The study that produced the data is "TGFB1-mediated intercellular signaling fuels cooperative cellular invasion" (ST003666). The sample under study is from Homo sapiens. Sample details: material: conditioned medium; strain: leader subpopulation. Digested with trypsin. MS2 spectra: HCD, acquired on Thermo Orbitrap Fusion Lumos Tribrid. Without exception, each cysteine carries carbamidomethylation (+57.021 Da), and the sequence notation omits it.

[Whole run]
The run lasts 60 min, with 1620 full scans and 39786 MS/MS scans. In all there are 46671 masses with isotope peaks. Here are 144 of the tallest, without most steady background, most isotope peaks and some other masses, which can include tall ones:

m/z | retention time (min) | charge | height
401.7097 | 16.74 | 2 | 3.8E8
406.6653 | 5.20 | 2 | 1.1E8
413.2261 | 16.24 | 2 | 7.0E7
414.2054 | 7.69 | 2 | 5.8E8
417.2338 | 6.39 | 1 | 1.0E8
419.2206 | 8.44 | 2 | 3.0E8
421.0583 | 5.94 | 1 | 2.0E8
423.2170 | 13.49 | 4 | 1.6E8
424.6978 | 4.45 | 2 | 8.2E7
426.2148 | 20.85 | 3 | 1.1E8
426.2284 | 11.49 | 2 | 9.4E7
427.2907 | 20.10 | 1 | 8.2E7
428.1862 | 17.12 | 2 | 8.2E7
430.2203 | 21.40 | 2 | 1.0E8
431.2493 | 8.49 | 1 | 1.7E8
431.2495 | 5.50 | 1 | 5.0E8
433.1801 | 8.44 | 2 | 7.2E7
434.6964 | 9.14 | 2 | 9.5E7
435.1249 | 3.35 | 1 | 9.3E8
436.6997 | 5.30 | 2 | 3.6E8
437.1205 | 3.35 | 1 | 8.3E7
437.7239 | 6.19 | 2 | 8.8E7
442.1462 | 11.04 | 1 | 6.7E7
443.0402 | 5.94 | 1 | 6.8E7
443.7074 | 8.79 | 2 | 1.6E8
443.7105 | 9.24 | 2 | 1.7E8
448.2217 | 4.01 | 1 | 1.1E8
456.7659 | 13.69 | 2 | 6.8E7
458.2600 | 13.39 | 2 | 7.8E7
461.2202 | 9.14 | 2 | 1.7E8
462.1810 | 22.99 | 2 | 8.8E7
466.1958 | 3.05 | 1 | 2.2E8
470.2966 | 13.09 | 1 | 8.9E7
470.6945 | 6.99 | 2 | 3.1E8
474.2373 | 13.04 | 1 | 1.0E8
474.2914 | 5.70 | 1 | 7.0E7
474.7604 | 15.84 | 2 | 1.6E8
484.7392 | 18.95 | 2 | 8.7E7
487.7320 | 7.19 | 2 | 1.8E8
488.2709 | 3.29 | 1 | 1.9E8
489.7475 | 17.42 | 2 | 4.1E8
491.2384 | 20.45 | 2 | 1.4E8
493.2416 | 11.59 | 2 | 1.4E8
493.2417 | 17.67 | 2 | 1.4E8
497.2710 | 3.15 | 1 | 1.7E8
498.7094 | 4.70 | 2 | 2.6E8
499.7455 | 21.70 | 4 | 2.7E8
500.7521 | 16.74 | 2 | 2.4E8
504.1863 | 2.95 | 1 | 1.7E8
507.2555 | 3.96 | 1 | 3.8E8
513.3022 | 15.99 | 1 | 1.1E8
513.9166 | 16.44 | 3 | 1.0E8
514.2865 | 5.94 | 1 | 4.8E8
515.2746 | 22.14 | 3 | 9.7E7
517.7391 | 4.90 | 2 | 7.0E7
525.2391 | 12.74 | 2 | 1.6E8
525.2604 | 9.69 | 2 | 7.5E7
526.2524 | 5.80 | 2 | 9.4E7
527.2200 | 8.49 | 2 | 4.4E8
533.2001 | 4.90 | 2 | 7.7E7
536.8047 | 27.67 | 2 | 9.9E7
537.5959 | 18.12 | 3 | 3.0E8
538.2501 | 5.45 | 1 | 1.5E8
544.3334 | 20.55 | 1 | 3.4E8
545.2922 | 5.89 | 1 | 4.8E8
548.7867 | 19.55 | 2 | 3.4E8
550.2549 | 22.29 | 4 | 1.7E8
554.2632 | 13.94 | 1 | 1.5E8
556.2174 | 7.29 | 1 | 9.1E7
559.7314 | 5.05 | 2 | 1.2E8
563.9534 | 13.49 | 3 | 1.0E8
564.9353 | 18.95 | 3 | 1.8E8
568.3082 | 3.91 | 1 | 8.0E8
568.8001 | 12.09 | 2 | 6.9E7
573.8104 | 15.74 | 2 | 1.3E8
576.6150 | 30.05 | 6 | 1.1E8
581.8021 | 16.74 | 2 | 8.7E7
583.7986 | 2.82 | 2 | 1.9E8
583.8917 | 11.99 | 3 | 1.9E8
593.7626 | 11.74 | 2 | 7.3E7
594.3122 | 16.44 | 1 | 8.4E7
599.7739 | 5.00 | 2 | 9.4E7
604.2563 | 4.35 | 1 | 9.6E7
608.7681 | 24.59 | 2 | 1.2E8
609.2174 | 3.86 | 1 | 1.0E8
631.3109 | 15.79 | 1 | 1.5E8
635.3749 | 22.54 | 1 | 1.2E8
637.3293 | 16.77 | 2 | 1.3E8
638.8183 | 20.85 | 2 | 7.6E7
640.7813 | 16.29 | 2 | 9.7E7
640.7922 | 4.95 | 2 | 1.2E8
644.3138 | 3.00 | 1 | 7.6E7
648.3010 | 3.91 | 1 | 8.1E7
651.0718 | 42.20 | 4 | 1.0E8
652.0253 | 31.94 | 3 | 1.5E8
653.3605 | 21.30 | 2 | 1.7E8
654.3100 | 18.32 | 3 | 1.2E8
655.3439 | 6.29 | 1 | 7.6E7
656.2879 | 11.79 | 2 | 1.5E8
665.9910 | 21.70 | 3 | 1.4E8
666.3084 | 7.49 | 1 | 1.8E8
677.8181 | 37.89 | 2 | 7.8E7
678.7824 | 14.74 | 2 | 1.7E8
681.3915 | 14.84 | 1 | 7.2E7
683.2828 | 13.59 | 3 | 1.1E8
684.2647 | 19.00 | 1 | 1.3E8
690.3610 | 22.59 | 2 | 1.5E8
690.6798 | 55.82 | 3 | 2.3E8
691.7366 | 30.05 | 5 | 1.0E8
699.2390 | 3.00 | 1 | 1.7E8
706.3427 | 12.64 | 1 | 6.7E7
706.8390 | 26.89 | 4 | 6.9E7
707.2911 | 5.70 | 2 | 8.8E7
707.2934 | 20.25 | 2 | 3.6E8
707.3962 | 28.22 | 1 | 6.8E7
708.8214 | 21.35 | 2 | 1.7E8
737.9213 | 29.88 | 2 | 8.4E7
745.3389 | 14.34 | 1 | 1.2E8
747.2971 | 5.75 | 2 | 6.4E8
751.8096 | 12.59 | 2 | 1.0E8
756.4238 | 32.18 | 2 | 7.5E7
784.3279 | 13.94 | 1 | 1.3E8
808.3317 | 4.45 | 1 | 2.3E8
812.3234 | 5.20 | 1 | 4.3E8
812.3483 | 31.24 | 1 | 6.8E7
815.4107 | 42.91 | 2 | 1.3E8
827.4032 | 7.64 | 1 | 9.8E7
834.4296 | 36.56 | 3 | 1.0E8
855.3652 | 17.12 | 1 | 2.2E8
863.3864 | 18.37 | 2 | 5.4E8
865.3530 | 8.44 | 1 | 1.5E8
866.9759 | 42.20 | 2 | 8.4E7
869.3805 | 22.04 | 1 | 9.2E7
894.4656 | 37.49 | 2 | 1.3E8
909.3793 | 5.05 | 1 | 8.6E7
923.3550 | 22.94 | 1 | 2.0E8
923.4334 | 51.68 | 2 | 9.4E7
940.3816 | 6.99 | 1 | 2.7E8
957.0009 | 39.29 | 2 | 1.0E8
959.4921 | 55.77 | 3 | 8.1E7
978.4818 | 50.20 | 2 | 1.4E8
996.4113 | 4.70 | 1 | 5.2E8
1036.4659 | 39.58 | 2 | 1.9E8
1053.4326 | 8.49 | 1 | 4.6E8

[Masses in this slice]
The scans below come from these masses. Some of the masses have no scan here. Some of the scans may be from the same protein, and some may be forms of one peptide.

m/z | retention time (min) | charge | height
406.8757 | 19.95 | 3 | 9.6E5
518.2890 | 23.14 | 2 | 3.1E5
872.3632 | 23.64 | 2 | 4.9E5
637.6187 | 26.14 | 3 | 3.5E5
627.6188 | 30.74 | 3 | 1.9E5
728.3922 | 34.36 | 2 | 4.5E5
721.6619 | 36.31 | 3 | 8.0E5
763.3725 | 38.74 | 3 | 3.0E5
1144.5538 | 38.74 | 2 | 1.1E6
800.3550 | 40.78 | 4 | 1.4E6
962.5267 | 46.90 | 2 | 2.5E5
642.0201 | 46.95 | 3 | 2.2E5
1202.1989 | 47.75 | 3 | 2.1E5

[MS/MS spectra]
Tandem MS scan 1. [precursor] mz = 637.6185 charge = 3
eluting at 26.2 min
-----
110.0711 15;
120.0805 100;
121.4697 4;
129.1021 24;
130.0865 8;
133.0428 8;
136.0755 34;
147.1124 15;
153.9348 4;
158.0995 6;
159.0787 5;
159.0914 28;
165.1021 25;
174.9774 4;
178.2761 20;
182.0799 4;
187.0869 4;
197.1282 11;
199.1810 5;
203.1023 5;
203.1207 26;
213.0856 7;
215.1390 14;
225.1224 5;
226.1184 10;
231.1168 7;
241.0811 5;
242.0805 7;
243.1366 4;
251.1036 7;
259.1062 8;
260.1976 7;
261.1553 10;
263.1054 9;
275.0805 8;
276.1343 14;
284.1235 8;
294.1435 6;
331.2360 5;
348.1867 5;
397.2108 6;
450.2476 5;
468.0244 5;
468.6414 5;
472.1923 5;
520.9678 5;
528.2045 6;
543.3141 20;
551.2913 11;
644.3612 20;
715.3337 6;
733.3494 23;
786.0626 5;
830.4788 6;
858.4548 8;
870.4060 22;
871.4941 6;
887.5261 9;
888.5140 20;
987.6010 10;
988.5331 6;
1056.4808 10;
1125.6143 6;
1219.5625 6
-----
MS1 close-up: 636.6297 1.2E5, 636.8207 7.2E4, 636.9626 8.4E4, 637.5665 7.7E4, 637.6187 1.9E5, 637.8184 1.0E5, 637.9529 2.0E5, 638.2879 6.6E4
Interpreted peaks: 147.1124 -> y1 +K, 261.1553 -> y2 +N, 348.1867 -> y3 +S, 733.3494 -> y7, 870.4060 -> y8 +H, 1056.4808 -> y9 +W, 1219.5625 -> y10 +Y, 276.1343 -> b2 +FQ, 129.1021 -> y1-18, 130.0865 -> y1-17, 715.3337 -> y7-18, 259.1062 -> b2-17, 110.0711 -> immonium H, 120.0805 -> immonium F, 136.0755 -> immonium Y, 159.0914 -> immonium W
ID: FQETWYWHGDVNSNK (99%)
From: Lysyl oxidase homolog 2 (LOXL2, Q9Y4K0)

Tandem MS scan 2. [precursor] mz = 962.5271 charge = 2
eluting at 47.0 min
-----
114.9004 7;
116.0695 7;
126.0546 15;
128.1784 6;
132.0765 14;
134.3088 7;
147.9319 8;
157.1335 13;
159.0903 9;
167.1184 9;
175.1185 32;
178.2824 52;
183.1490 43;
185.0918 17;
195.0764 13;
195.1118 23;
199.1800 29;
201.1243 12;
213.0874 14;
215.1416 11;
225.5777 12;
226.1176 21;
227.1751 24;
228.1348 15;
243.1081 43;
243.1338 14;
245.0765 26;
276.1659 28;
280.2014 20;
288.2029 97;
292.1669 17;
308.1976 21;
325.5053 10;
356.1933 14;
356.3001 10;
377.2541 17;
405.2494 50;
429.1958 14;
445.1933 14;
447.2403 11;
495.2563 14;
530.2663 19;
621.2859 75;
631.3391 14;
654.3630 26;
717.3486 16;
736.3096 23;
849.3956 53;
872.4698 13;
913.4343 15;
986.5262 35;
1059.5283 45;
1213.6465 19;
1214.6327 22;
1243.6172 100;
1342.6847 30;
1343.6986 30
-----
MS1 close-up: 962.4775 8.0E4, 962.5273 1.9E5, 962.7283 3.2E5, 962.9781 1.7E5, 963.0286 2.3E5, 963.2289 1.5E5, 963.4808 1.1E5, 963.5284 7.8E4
Interpreted peaks: 175.1185 -> y1 +R, 288.2029 -> y2 +I, 631.3391 -> y5 +VED, 872.4698 -> y7 +IQ, 986.5262 -> y8 +N, 1213.6465 -> y10 +NL, 1342.6847 -> y11 +E, 227.1751 -> b2 +LI, 199.1800 -> a2, 356.1933 -> int INQ, 1343.6986 -> y11 isotope
ID: LINQIENLNIQVEDIR (99%)
From: Lysyl oxidase homolog 2 (LOXL2, Q9Y4K0)

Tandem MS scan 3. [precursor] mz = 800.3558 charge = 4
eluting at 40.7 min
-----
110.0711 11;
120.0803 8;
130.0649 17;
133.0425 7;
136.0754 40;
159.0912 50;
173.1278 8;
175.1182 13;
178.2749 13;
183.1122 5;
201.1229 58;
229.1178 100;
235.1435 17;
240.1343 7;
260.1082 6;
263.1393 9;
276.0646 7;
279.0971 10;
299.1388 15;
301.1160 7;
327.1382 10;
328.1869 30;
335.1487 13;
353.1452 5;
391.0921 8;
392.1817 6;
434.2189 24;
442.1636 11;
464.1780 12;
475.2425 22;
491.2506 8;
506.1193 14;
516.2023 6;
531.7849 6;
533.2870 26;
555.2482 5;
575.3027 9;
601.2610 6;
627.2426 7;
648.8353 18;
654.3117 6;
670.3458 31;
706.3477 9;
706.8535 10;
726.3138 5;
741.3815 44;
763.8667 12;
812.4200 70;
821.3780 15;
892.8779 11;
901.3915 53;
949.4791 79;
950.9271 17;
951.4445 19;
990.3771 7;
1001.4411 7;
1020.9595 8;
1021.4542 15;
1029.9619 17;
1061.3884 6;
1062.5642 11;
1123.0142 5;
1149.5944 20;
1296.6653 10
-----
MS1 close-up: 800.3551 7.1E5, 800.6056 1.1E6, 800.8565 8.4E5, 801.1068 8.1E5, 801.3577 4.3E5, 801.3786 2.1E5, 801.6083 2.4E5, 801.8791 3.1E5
Interpreted peaks: 175.1182 -> y1 +R, 335.1487 -> y2 +C, 434.2189 -> y3 +V, 533.2870 -> y4 +V, 670.3458 -> y5 +H, 741.3815 -> y6 +A, 812.4200 -> y7 +A, 949.4791 -> y8 +H, 475.2425 -> y8^2+, 1062.5642 -> y9 +I, 531.7849 -> y9^2+, 1149.5944 -> y10 +S, 575.3027 -> y10^2+, 1296.6653 -> y11 +F, 648.8353 -> y11^2+, 706.3477 -> y12^2+ +D, 763.8667 -> y13^2+ +D, 821.3780 -> y14^2+ +D, 901.3915 -> y15^2+ +C, 601.2610 -> y15^3+, 950.9271 -> y16^2+ +V, 1001.4411 -> y17^2+ +T, 1029.9619 -> y18^2+ +G, 229.1178 -> b2 +VE, 328.1869 -> b3 +V, 491.2506 -> b4 +Y, 654.3117 -> b5 +Y, 892.8779 -> y15-17^2+, 1020.9595 -> y18-18^2+, 1021.4542 -> y18-17^2+, 201.1229 -> a2, 235.1435 -> int VY-28, 260.1082 -> int VC, 263.1393 -> int VY, 276.0646 -> int CD, 279.0971 -> int YD, 301.1160 -> int DGQ, 391.0921 -> int CDD, 392.1817 -> int EVY, 442.1636 -> int YYD, 464.1780 -> int YDGQ, 506.1193 -> int CDDD, 555.2482 -> int EVYY, 110.0711 -> immonium H, 120.0803 -> immonium F, 133.0425 -> immonium C(cam), 136.0754 -> immonium Y, 159.0912 -> immonium W, 706.8535 -> y12^2+ isotope
ID: VEVYYDGQWGTVCDDDFSIHAAHVVCR (99%)
From: Lysyl oxidase homolog 2 (LOXL2, Q9Y4K0)

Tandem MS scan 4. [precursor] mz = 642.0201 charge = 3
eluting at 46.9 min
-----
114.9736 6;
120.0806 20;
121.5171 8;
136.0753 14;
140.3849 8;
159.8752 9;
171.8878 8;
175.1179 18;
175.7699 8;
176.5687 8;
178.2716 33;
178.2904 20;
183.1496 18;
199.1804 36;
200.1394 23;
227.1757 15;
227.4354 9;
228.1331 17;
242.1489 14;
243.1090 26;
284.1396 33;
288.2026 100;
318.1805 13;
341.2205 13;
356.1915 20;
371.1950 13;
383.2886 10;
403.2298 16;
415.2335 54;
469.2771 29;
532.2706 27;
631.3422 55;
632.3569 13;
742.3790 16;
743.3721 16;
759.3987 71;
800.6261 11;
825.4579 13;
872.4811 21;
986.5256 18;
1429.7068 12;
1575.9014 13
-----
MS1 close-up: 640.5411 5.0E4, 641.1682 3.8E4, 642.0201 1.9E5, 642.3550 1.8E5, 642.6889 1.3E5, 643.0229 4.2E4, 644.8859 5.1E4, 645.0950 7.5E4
Same neutral mass as scan 2, at another charge and at about the same time. The peaks in common include scan 2's b2, y1, y2, y5, y7 and y8.
Interpreted peaks: 175.1179 -> y1 +R, 288.2026 -> y2 +I, 403.2298 -> y3 +D, 532.2706 -> y4 +E, 631.3422 -> y5 +V, 759.3987 -> y6 +Q, 872.4811 -> y7 +I, 986.5256 -> y8 +N, 227.1757 -> b2 +LI, 341.2205 -> b3 +N, 469.2771 -> b4 +Q, 825.4579 -> b7 +IEN, 742.3790 -> y6-17, 371.1950 -> y6-18^2+, 199.1804 -> a2, 200.1394 -> int IN-28, 228.1331 -> int IN, 242.1489 -> int QI, 243.1090 -> int NQ, 356.1915 -> int INQ
ID: LINQIENLNIQVEDIR (99%)
From: Lysyl oxidase homolog 2 (LOXL2, Q9Y4K0)

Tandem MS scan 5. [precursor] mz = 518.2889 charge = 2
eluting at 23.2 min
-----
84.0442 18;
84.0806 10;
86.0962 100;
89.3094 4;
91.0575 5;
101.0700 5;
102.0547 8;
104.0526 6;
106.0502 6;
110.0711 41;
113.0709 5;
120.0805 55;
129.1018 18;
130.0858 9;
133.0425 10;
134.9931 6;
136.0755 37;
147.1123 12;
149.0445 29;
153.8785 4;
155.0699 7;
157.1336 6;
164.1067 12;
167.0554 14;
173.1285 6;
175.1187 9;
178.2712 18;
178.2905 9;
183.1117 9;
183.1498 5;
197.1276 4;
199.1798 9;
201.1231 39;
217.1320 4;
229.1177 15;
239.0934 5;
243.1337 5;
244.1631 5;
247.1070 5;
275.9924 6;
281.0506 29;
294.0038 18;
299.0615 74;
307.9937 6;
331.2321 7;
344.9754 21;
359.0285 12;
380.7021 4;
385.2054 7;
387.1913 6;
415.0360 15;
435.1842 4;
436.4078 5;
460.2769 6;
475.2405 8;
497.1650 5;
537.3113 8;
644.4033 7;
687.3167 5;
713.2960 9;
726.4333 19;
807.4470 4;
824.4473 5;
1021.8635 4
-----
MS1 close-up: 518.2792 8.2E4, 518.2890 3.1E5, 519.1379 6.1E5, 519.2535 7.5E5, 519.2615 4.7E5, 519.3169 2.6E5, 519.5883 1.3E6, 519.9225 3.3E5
Interpreted peaks: 147.1123 -> y1 +K, 331.2321 -> y3 +AI, 460.2769 -> y4 +E, 644.4033 -> y6 +AI, 807.4470 -> y7 +Y, 229.1177 -> b2 +VE, 129.1018 -> y1-18, 130.0858 -> y1-17, 201.1231 -> a2, 385.2054 -> int AIEA, 84.0442 -> immonium E-18, 84.0806 -> immonium K-17, 86.0962 -> immonium L/I, 102.0547 -> immonium E, 136.0755 -> immonium Y
ID: VEYAIEAIK (70%)
From: Proteasome subunit alpha type-5 (PSMA5, P28066), if the peptide is right

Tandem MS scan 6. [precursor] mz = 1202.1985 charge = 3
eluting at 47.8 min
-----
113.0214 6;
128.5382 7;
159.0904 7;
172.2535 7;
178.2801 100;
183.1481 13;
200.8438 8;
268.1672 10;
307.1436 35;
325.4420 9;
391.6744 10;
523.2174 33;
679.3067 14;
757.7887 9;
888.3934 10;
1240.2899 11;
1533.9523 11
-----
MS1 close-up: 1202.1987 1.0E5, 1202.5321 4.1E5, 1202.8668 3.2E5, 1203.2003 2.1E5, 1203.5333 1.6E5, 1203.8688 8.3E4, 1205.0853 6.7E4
Interpreted peaks: 307.1436 -> y2 +CK, 523.2174 -> y4 +TD, 679.3067 -> y6 +GV, 888.3934 -> b16-18^2+, 268.1672 -> int GPI, 159.0904 -> immonium W
ID: GEGPIWLDNLHCTGNEATLAACTSNGWGVTDCK (60%)
From: Lysyl oxidase homolog 2 (LOXL2, Q9Y4K0), if the peptide is right

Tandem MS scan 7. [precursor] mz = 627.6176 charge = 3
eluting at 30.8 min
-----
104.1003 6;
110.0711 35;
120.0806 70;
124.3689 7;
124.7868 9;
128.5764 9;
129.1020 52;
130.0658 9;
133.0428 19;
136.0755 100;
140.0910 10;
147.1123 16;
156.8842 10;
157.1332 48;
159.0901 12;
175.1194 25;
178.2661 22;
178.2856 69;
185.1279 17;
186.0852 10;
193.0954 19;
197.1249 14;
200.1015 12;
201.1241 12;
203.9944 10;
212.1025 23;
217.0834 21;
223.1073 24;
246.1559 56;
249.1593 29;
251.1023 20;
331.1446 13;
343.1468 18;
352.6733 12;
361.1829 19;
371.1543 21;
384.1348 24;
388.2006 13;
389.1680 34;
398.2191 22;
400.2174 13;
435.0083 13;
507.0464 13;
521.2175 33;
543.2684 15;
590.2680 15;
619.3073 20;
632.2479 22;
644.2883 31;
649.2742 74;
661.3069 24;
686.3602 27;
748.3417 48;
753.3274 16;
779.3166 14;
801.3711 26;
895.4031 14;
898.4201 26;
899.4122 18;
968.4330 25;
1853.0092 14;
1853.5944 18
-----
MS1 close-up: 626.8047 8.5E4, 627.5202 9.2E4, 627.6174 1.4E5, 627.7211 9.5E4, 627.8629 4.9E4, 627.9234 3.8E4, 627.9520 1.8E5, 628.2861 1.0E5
Interpreted peaks: 175.1194 -> y1 +R, 246.1559 -> y2 +A, 361.1829 -> y3 +D, 521.2175 -> y4 +C, 649.2742 -> y5 +Q, 748.3417 -> y6 +V, 895.4031 -> y7 +F, 398.2191 -> b3 +LFH, 644.2883 -> b5 +MD, 632.2479 -> y5-17, 968.4330 -> b9-18, 384.1348 -> int HMD, 110.0711 -> immonium H, 120.0806 -> immonium F, 133.0428 -> immonium C(cam)
ID: LFHMDPSGTFVQCDAR (99%)
From: Proteasome subunit alpha type-5 (PSMA5, P28066)

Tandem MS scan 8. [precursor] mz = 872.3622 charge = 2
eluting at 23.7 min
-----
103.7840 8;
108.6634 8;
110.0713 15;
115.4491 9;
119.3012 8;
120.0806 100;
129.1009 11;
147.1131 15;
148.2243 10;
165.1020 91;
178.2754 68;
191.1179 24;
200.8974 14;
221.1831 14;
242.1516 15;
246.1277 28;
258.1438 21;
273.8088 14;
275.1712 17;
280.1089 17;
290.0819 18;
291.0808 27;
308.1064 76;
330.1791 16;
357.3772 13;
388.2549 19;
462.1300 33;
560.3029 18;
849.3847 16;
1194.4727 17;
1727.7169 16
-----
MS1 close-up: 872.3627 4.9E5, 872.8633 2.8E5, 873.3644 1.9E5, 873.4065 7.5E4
Interpreted peaks: 147.1131 -> y1 +K, 275.1712 -> y2 +Q, 388.2549 -> y3 +I, 560.3029 -> y5 +GD, 849.3847 -> y7 +CE, 308.1064 -> b2 +FC, 129.1009 -> y1-18, 258.1438 -> y2-17, 280.1089 -> a2, 242.1516 -> int IQ, 290.0819 -> int EC, 462.1300 -> int CEGD, 120.0806 -> immonium F
ID: FCLEDTECEGDIQK (99%)
From: Lysyl oxidase homolog 2 (LOXL2, Q9Y4K0)

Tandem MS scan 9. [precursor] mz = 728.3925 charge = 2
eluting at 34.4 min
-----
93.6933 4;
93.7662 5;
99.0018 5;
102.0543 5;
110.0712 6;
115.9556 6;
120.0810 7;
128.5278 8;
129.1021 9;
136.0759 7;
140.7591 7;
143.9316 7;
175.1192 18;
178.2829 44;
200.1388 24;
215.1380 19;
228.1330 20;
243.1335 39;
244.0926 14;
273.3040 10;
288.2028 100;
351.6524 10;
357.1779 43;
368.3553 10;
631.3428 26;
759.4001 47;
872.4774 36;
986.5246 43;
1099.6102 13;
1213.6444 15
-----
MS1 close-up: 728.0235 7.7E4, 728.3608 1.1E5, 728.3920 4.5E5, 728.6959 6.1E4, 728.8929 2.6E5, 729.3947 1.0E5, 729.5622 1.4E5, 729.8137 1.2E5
Relative to scan 4, this peptide measures about 468.27 Da lighter. Recurring here: scan 4's y1, y2, y5, y6, y7 and y8.
Interpreted peaks: 175.1192 -> y1 +R, 288.2028 -> y2 +I, 631.3428 -> y5 +VED, 759.4001 -> y6 +Q, 872.4774 -> y7 +I, 986.5246 -> y8 +N, 1099.6102 -> y9 +L, 1213.6444 -> y10 +N, 243.1335 -> b2 +IE, 357.1779 -> b3 +N, 215.1380 -> a2, 200.1388 -> int NL-28, 228.1330 -> int NL, 244.0926 -> int EN, 102.0543 -> immonium E
ID: IENLNIQVEDIR (99%)
From: Lysyl oxidase homolog 2 (LOXL2, Q9Y4K0)

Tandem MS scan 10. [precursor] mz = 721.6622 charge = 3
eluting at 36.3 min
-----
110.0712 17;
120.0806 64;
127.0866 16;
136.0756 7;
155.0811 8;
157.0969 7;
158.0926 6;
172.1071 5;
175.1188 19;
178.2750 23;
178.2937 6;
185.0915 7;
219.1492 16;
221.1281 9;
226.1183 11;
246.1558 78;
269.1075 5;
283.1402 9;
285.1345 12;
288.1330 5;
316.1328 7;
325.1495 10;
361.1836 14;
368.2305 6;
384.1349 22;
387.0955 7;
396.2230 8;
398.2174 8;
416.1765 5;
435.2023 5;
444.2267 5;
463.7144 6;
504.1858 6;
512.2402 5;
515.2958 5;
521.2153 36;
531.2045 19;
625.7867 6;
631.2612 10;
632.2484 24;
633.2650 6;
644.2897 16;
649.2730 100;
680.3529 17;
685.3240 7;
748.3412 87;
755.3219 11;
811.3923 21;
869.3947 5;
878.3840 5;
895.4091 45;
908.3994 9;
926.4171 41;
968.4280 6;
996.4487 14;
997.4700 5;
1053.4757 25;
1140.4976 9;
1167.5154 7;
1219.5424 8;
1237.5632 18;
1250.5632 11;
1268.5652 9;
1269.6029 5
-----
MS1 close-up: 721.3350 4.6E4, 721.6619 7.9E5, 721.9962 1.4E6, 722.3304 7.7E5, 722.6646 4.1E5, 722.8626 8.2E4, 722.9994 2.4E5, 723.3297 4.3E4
Compared with scan 7, this peptide measures about 282.13 Da heavier. Recurring here: that scan's y1, y2, y3, y4, y5, y6 and y7. Moved by the same mass: scan 7's b3 to 680.3529 (b6 here), b5 to 926.4171 (b8 here).
Interpreted peaks: 175.1188 -> y1 +R, 246.1558 -> y2 +A, 361.1836 -> y3 +D, 521.2153 -> y4 +C, 649.2730 -> y5 +Q, 748.3412 -> y6 +V, 895.4091 -> y7 +F, 996.4487 -> y8 +T, 1053.4757 -> y9 +G, 1140.4976 -> y10 +S, 1237.5632 -> y11 +P, 155.0811 -> b2 +GP, 283.1402 -> b3 +Q, 396.2230 -> b4 +L, 680.3529 -> b6 +FH, 811.3923 -> b7 +M, 926.4171 -> b8 +D, 463.7144 -> b8^2+, 512.2402 -> b9^2+ +P, 1167.5154 -> b11 +SG, 1268.5652 -> b12 +T, 158.0926 -> y1-17, 504.1858 -> y4-17, 631.2612 -> y5-18, 632.2484 -> y5-17, 316.1328 -> y5-18^2+, 878.3840 -> y7-17, 1219.5424 -> y11-18, 908.3994 -> b8-18, 1250.5632 -> b12-18, 625.7867 -> b12-18^2+, 127.0866 -> a2, 368.2305 -> a4, 157.0969 -> int PS-28, 185.0915 -> int PS, 226.1183 -> int PQ, 269.1075 -> int HM, 285.1345 -> int FH, 384.1349 -> int HMD, 398.2174 -> int LFH, 416.1765 -> int FHM, 531.2045 -> int FHMD, 110.0712 -> immonium H, 120.0806 -> immonium F
ID: GPQLFHMDPSGTFVQCDAR (99%)
From: Proteasome subunit alpha type-5 (PSMA5, P28066)

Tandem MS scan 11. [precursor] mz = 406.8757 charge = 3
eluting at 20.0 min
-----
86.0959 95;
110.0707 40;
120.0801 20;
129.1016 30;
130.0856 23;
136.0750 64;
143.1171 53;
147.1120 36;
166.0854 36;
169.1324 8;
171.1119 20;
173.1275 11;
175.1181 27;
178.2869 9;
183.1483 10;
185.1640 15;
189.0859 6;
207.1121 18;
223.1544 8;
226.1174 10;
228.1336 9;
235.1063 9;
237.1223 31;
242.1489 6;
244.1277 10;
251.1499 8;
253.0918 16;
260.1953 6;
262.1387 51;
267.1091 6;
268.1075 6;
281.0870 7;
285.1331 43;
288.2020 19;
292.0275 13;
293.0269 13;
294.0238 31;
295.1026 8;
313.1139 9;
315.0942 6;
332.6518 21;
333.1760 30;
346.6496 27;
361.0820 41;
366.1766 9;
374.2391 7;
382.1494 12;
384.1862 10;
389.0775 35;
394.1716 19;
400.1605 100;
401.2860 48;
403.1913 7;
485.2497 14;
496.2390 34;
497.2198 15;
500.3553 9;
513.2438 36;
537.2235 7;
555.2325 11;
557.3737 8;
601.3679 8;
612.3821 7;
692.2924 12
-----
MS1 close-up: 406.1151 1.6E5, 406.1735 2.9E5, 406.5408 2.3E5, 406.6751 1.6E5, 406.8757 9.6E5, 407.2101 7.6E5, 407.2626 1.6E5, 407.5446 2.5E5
Interpreted peaks: 147.1120 -> y1 +K, 262.1387 -> y2 +D, 333.1760 -> y3 +A, 496.2390 -> y4 +Y, 285.1331 -> b2 +FH, 400.1605 -> b3 +D, 513.2438 -> b4 +I, 129.1016 -> y1-18, 130.0856 -> y1-17, 244.1277 -> y2-18, 382.1494 -> b3-18, 485.2497 -> a4, 207.1121 -> int YA-28, 235.1063 -> int YA, 253.0918 -> int HD, 366.1766 -> int HDI, 86.0959 -> immonium L/I, 110.0707 -> immonium H, 120.0801 -> immonium F, 136.0750 -> immonium Y
ID: FHDIPIYADK (99%)
From: Inorganic pyrophosphatase (PPA1, Q15181)

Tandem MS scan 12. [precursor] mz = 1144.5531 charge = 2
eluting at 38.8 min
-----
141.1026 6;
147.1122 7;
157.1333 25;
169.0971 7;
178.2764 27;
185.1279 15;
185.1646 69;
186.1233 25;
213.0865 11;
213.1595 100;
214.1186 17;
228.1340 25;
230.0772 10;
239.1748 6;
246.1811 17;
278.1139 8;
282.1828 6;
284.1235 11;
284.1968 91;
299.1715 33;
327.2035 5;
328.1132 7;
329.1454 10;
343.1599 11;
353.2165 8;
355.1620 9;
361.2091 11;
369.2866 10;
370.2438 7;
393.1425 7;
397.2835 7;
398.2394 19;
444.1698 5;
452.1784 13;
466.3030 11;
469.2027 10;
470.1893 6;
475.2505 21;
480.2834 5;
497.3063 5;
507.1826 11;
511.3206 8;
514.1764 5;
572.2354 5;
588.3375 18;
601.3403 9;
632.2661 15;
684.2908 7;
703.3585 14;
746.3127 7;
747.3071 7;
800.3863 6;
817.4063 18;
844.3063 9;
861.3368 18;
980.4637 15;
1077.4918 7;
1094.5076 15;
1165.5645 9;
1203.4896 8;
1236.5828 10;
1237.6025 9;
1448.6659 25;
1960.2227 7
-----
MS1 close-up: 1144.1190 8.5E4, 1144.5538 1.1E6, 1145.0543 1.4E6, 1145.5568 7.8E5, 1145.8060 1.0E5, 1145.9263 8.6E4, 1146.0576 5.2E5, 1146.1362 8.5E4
Interpreted peaks: 147.1122 -> y1 +K, 246.1811 -> y2 +V, 361.2091 -> y3 +D, 475.2505 -> y4 +N, 588.3375 -> y5 +I, 703.3585 -> y6 +D, 817.4063 -> y7 +N, 980.4637 -> y8 +Y, 1094.5076 -> y9 +N, 1165.5645 -> y10 +A, 1236.5828 -> y11 +A, 1448.6659 -> y13 +PD, 213.1595 -> b2 +VI, 284.1968 -> b3 +A, 397.2835 -> b4 +I, 511.3206 -> b5 +N, 800.3863 -> y7-17, 1077.4918 -> y9-17, 185.1646 -> a2, 369.2866 -> a4, 157.1333 -> int IA-28, 185.1279 -> int IA, 186.1233 -> int NV-28, 213.0865 -> int DP, 214.1186 -> int NV, 228.1340 -> int IN, 230.0772 -> int ND, 278.1139 -> int NY, 284.1235 -> int PDA, 299.1715 -> int AIN, 327.2035 -> int INV, 328.1132 -> int DDP, 329.1454 -> int NVD, 343.1599 -> int NDI, 355.1620 -> int PDAA, 393.1425 -> int YND, 398.2394 -> int AINV, 444.1698 -> int NVDD, 469.2027 -> int PDAAN, 507.1826 -> int NYND, 632.2661 -> int PDAANY
ID: VIAINVDDPDAANYNDINDVK (99%)
From: Inorganic pyrophosphatase (PPA1, Q15181)

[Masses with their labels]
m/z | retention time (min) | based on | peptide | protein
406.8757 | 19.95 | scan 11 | FHDIPIYADK | PPA1
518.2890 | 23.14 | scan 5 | VEYAIEAIK (uncertain) | PSMA5, if the peptide is right
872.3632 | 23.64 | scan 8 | FCLEDTECEGDIQK | LOXL2
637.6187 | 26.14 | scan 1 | FQETWYWHGDVNSNK | LOXL2
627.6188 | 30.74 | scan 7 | LFHMDPSGTFVQCDAR | PSMA5
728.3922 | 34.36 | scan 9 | IENLNIQVEDIR | LOXL2
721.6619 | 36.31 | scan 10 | GPQLFHMDPSGTFVQCDAR | PSMA5
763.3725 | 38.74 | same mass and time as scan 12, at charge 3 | VIAINVDDPDAANYNDINDVK | PPA1
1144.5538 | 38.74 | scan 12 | VIAINVDDPDAANYNDINDVK | PPA1
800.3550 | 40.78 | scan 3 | VEVYYDGQWGTVCDDDFSIHAAHVVCR | LOXL2
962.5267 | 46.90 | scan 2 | LINQIENLNIQVEDIR | LOXL2
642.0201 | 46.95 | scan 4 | LINQIENLNIQVEDIR | LOXL2
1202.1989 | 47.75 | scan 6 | GEGPIWLDNLHCTGNEATLAACTSNGWGVTDCK (uncertain) | LOXL2, if the peptide is right

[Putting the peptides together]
- Scans 1, 2, 3, 4, 8 and 9: 5 peptides of Lysyl oxidase homolog 2 (LOXL2, Q9Y4K0). These scans cover residues 72-98, 172-187, 489-503 and 656-669 of its 774 residues. Scan 6 may belong here too.
- Scans 7 and 10: 2 peptides of Proteasome subunit alpha type-5 (PSMA5, P28066). These scans cover residues 150-168 of its 241 residues. Scan 5 may belong here too.
- Scans 11 and 12: 2 peptides of Inorganic pyrophosphatase (PPA1, Q15181). These scans cover residues 32-41 and 156-176 of its 289 residues.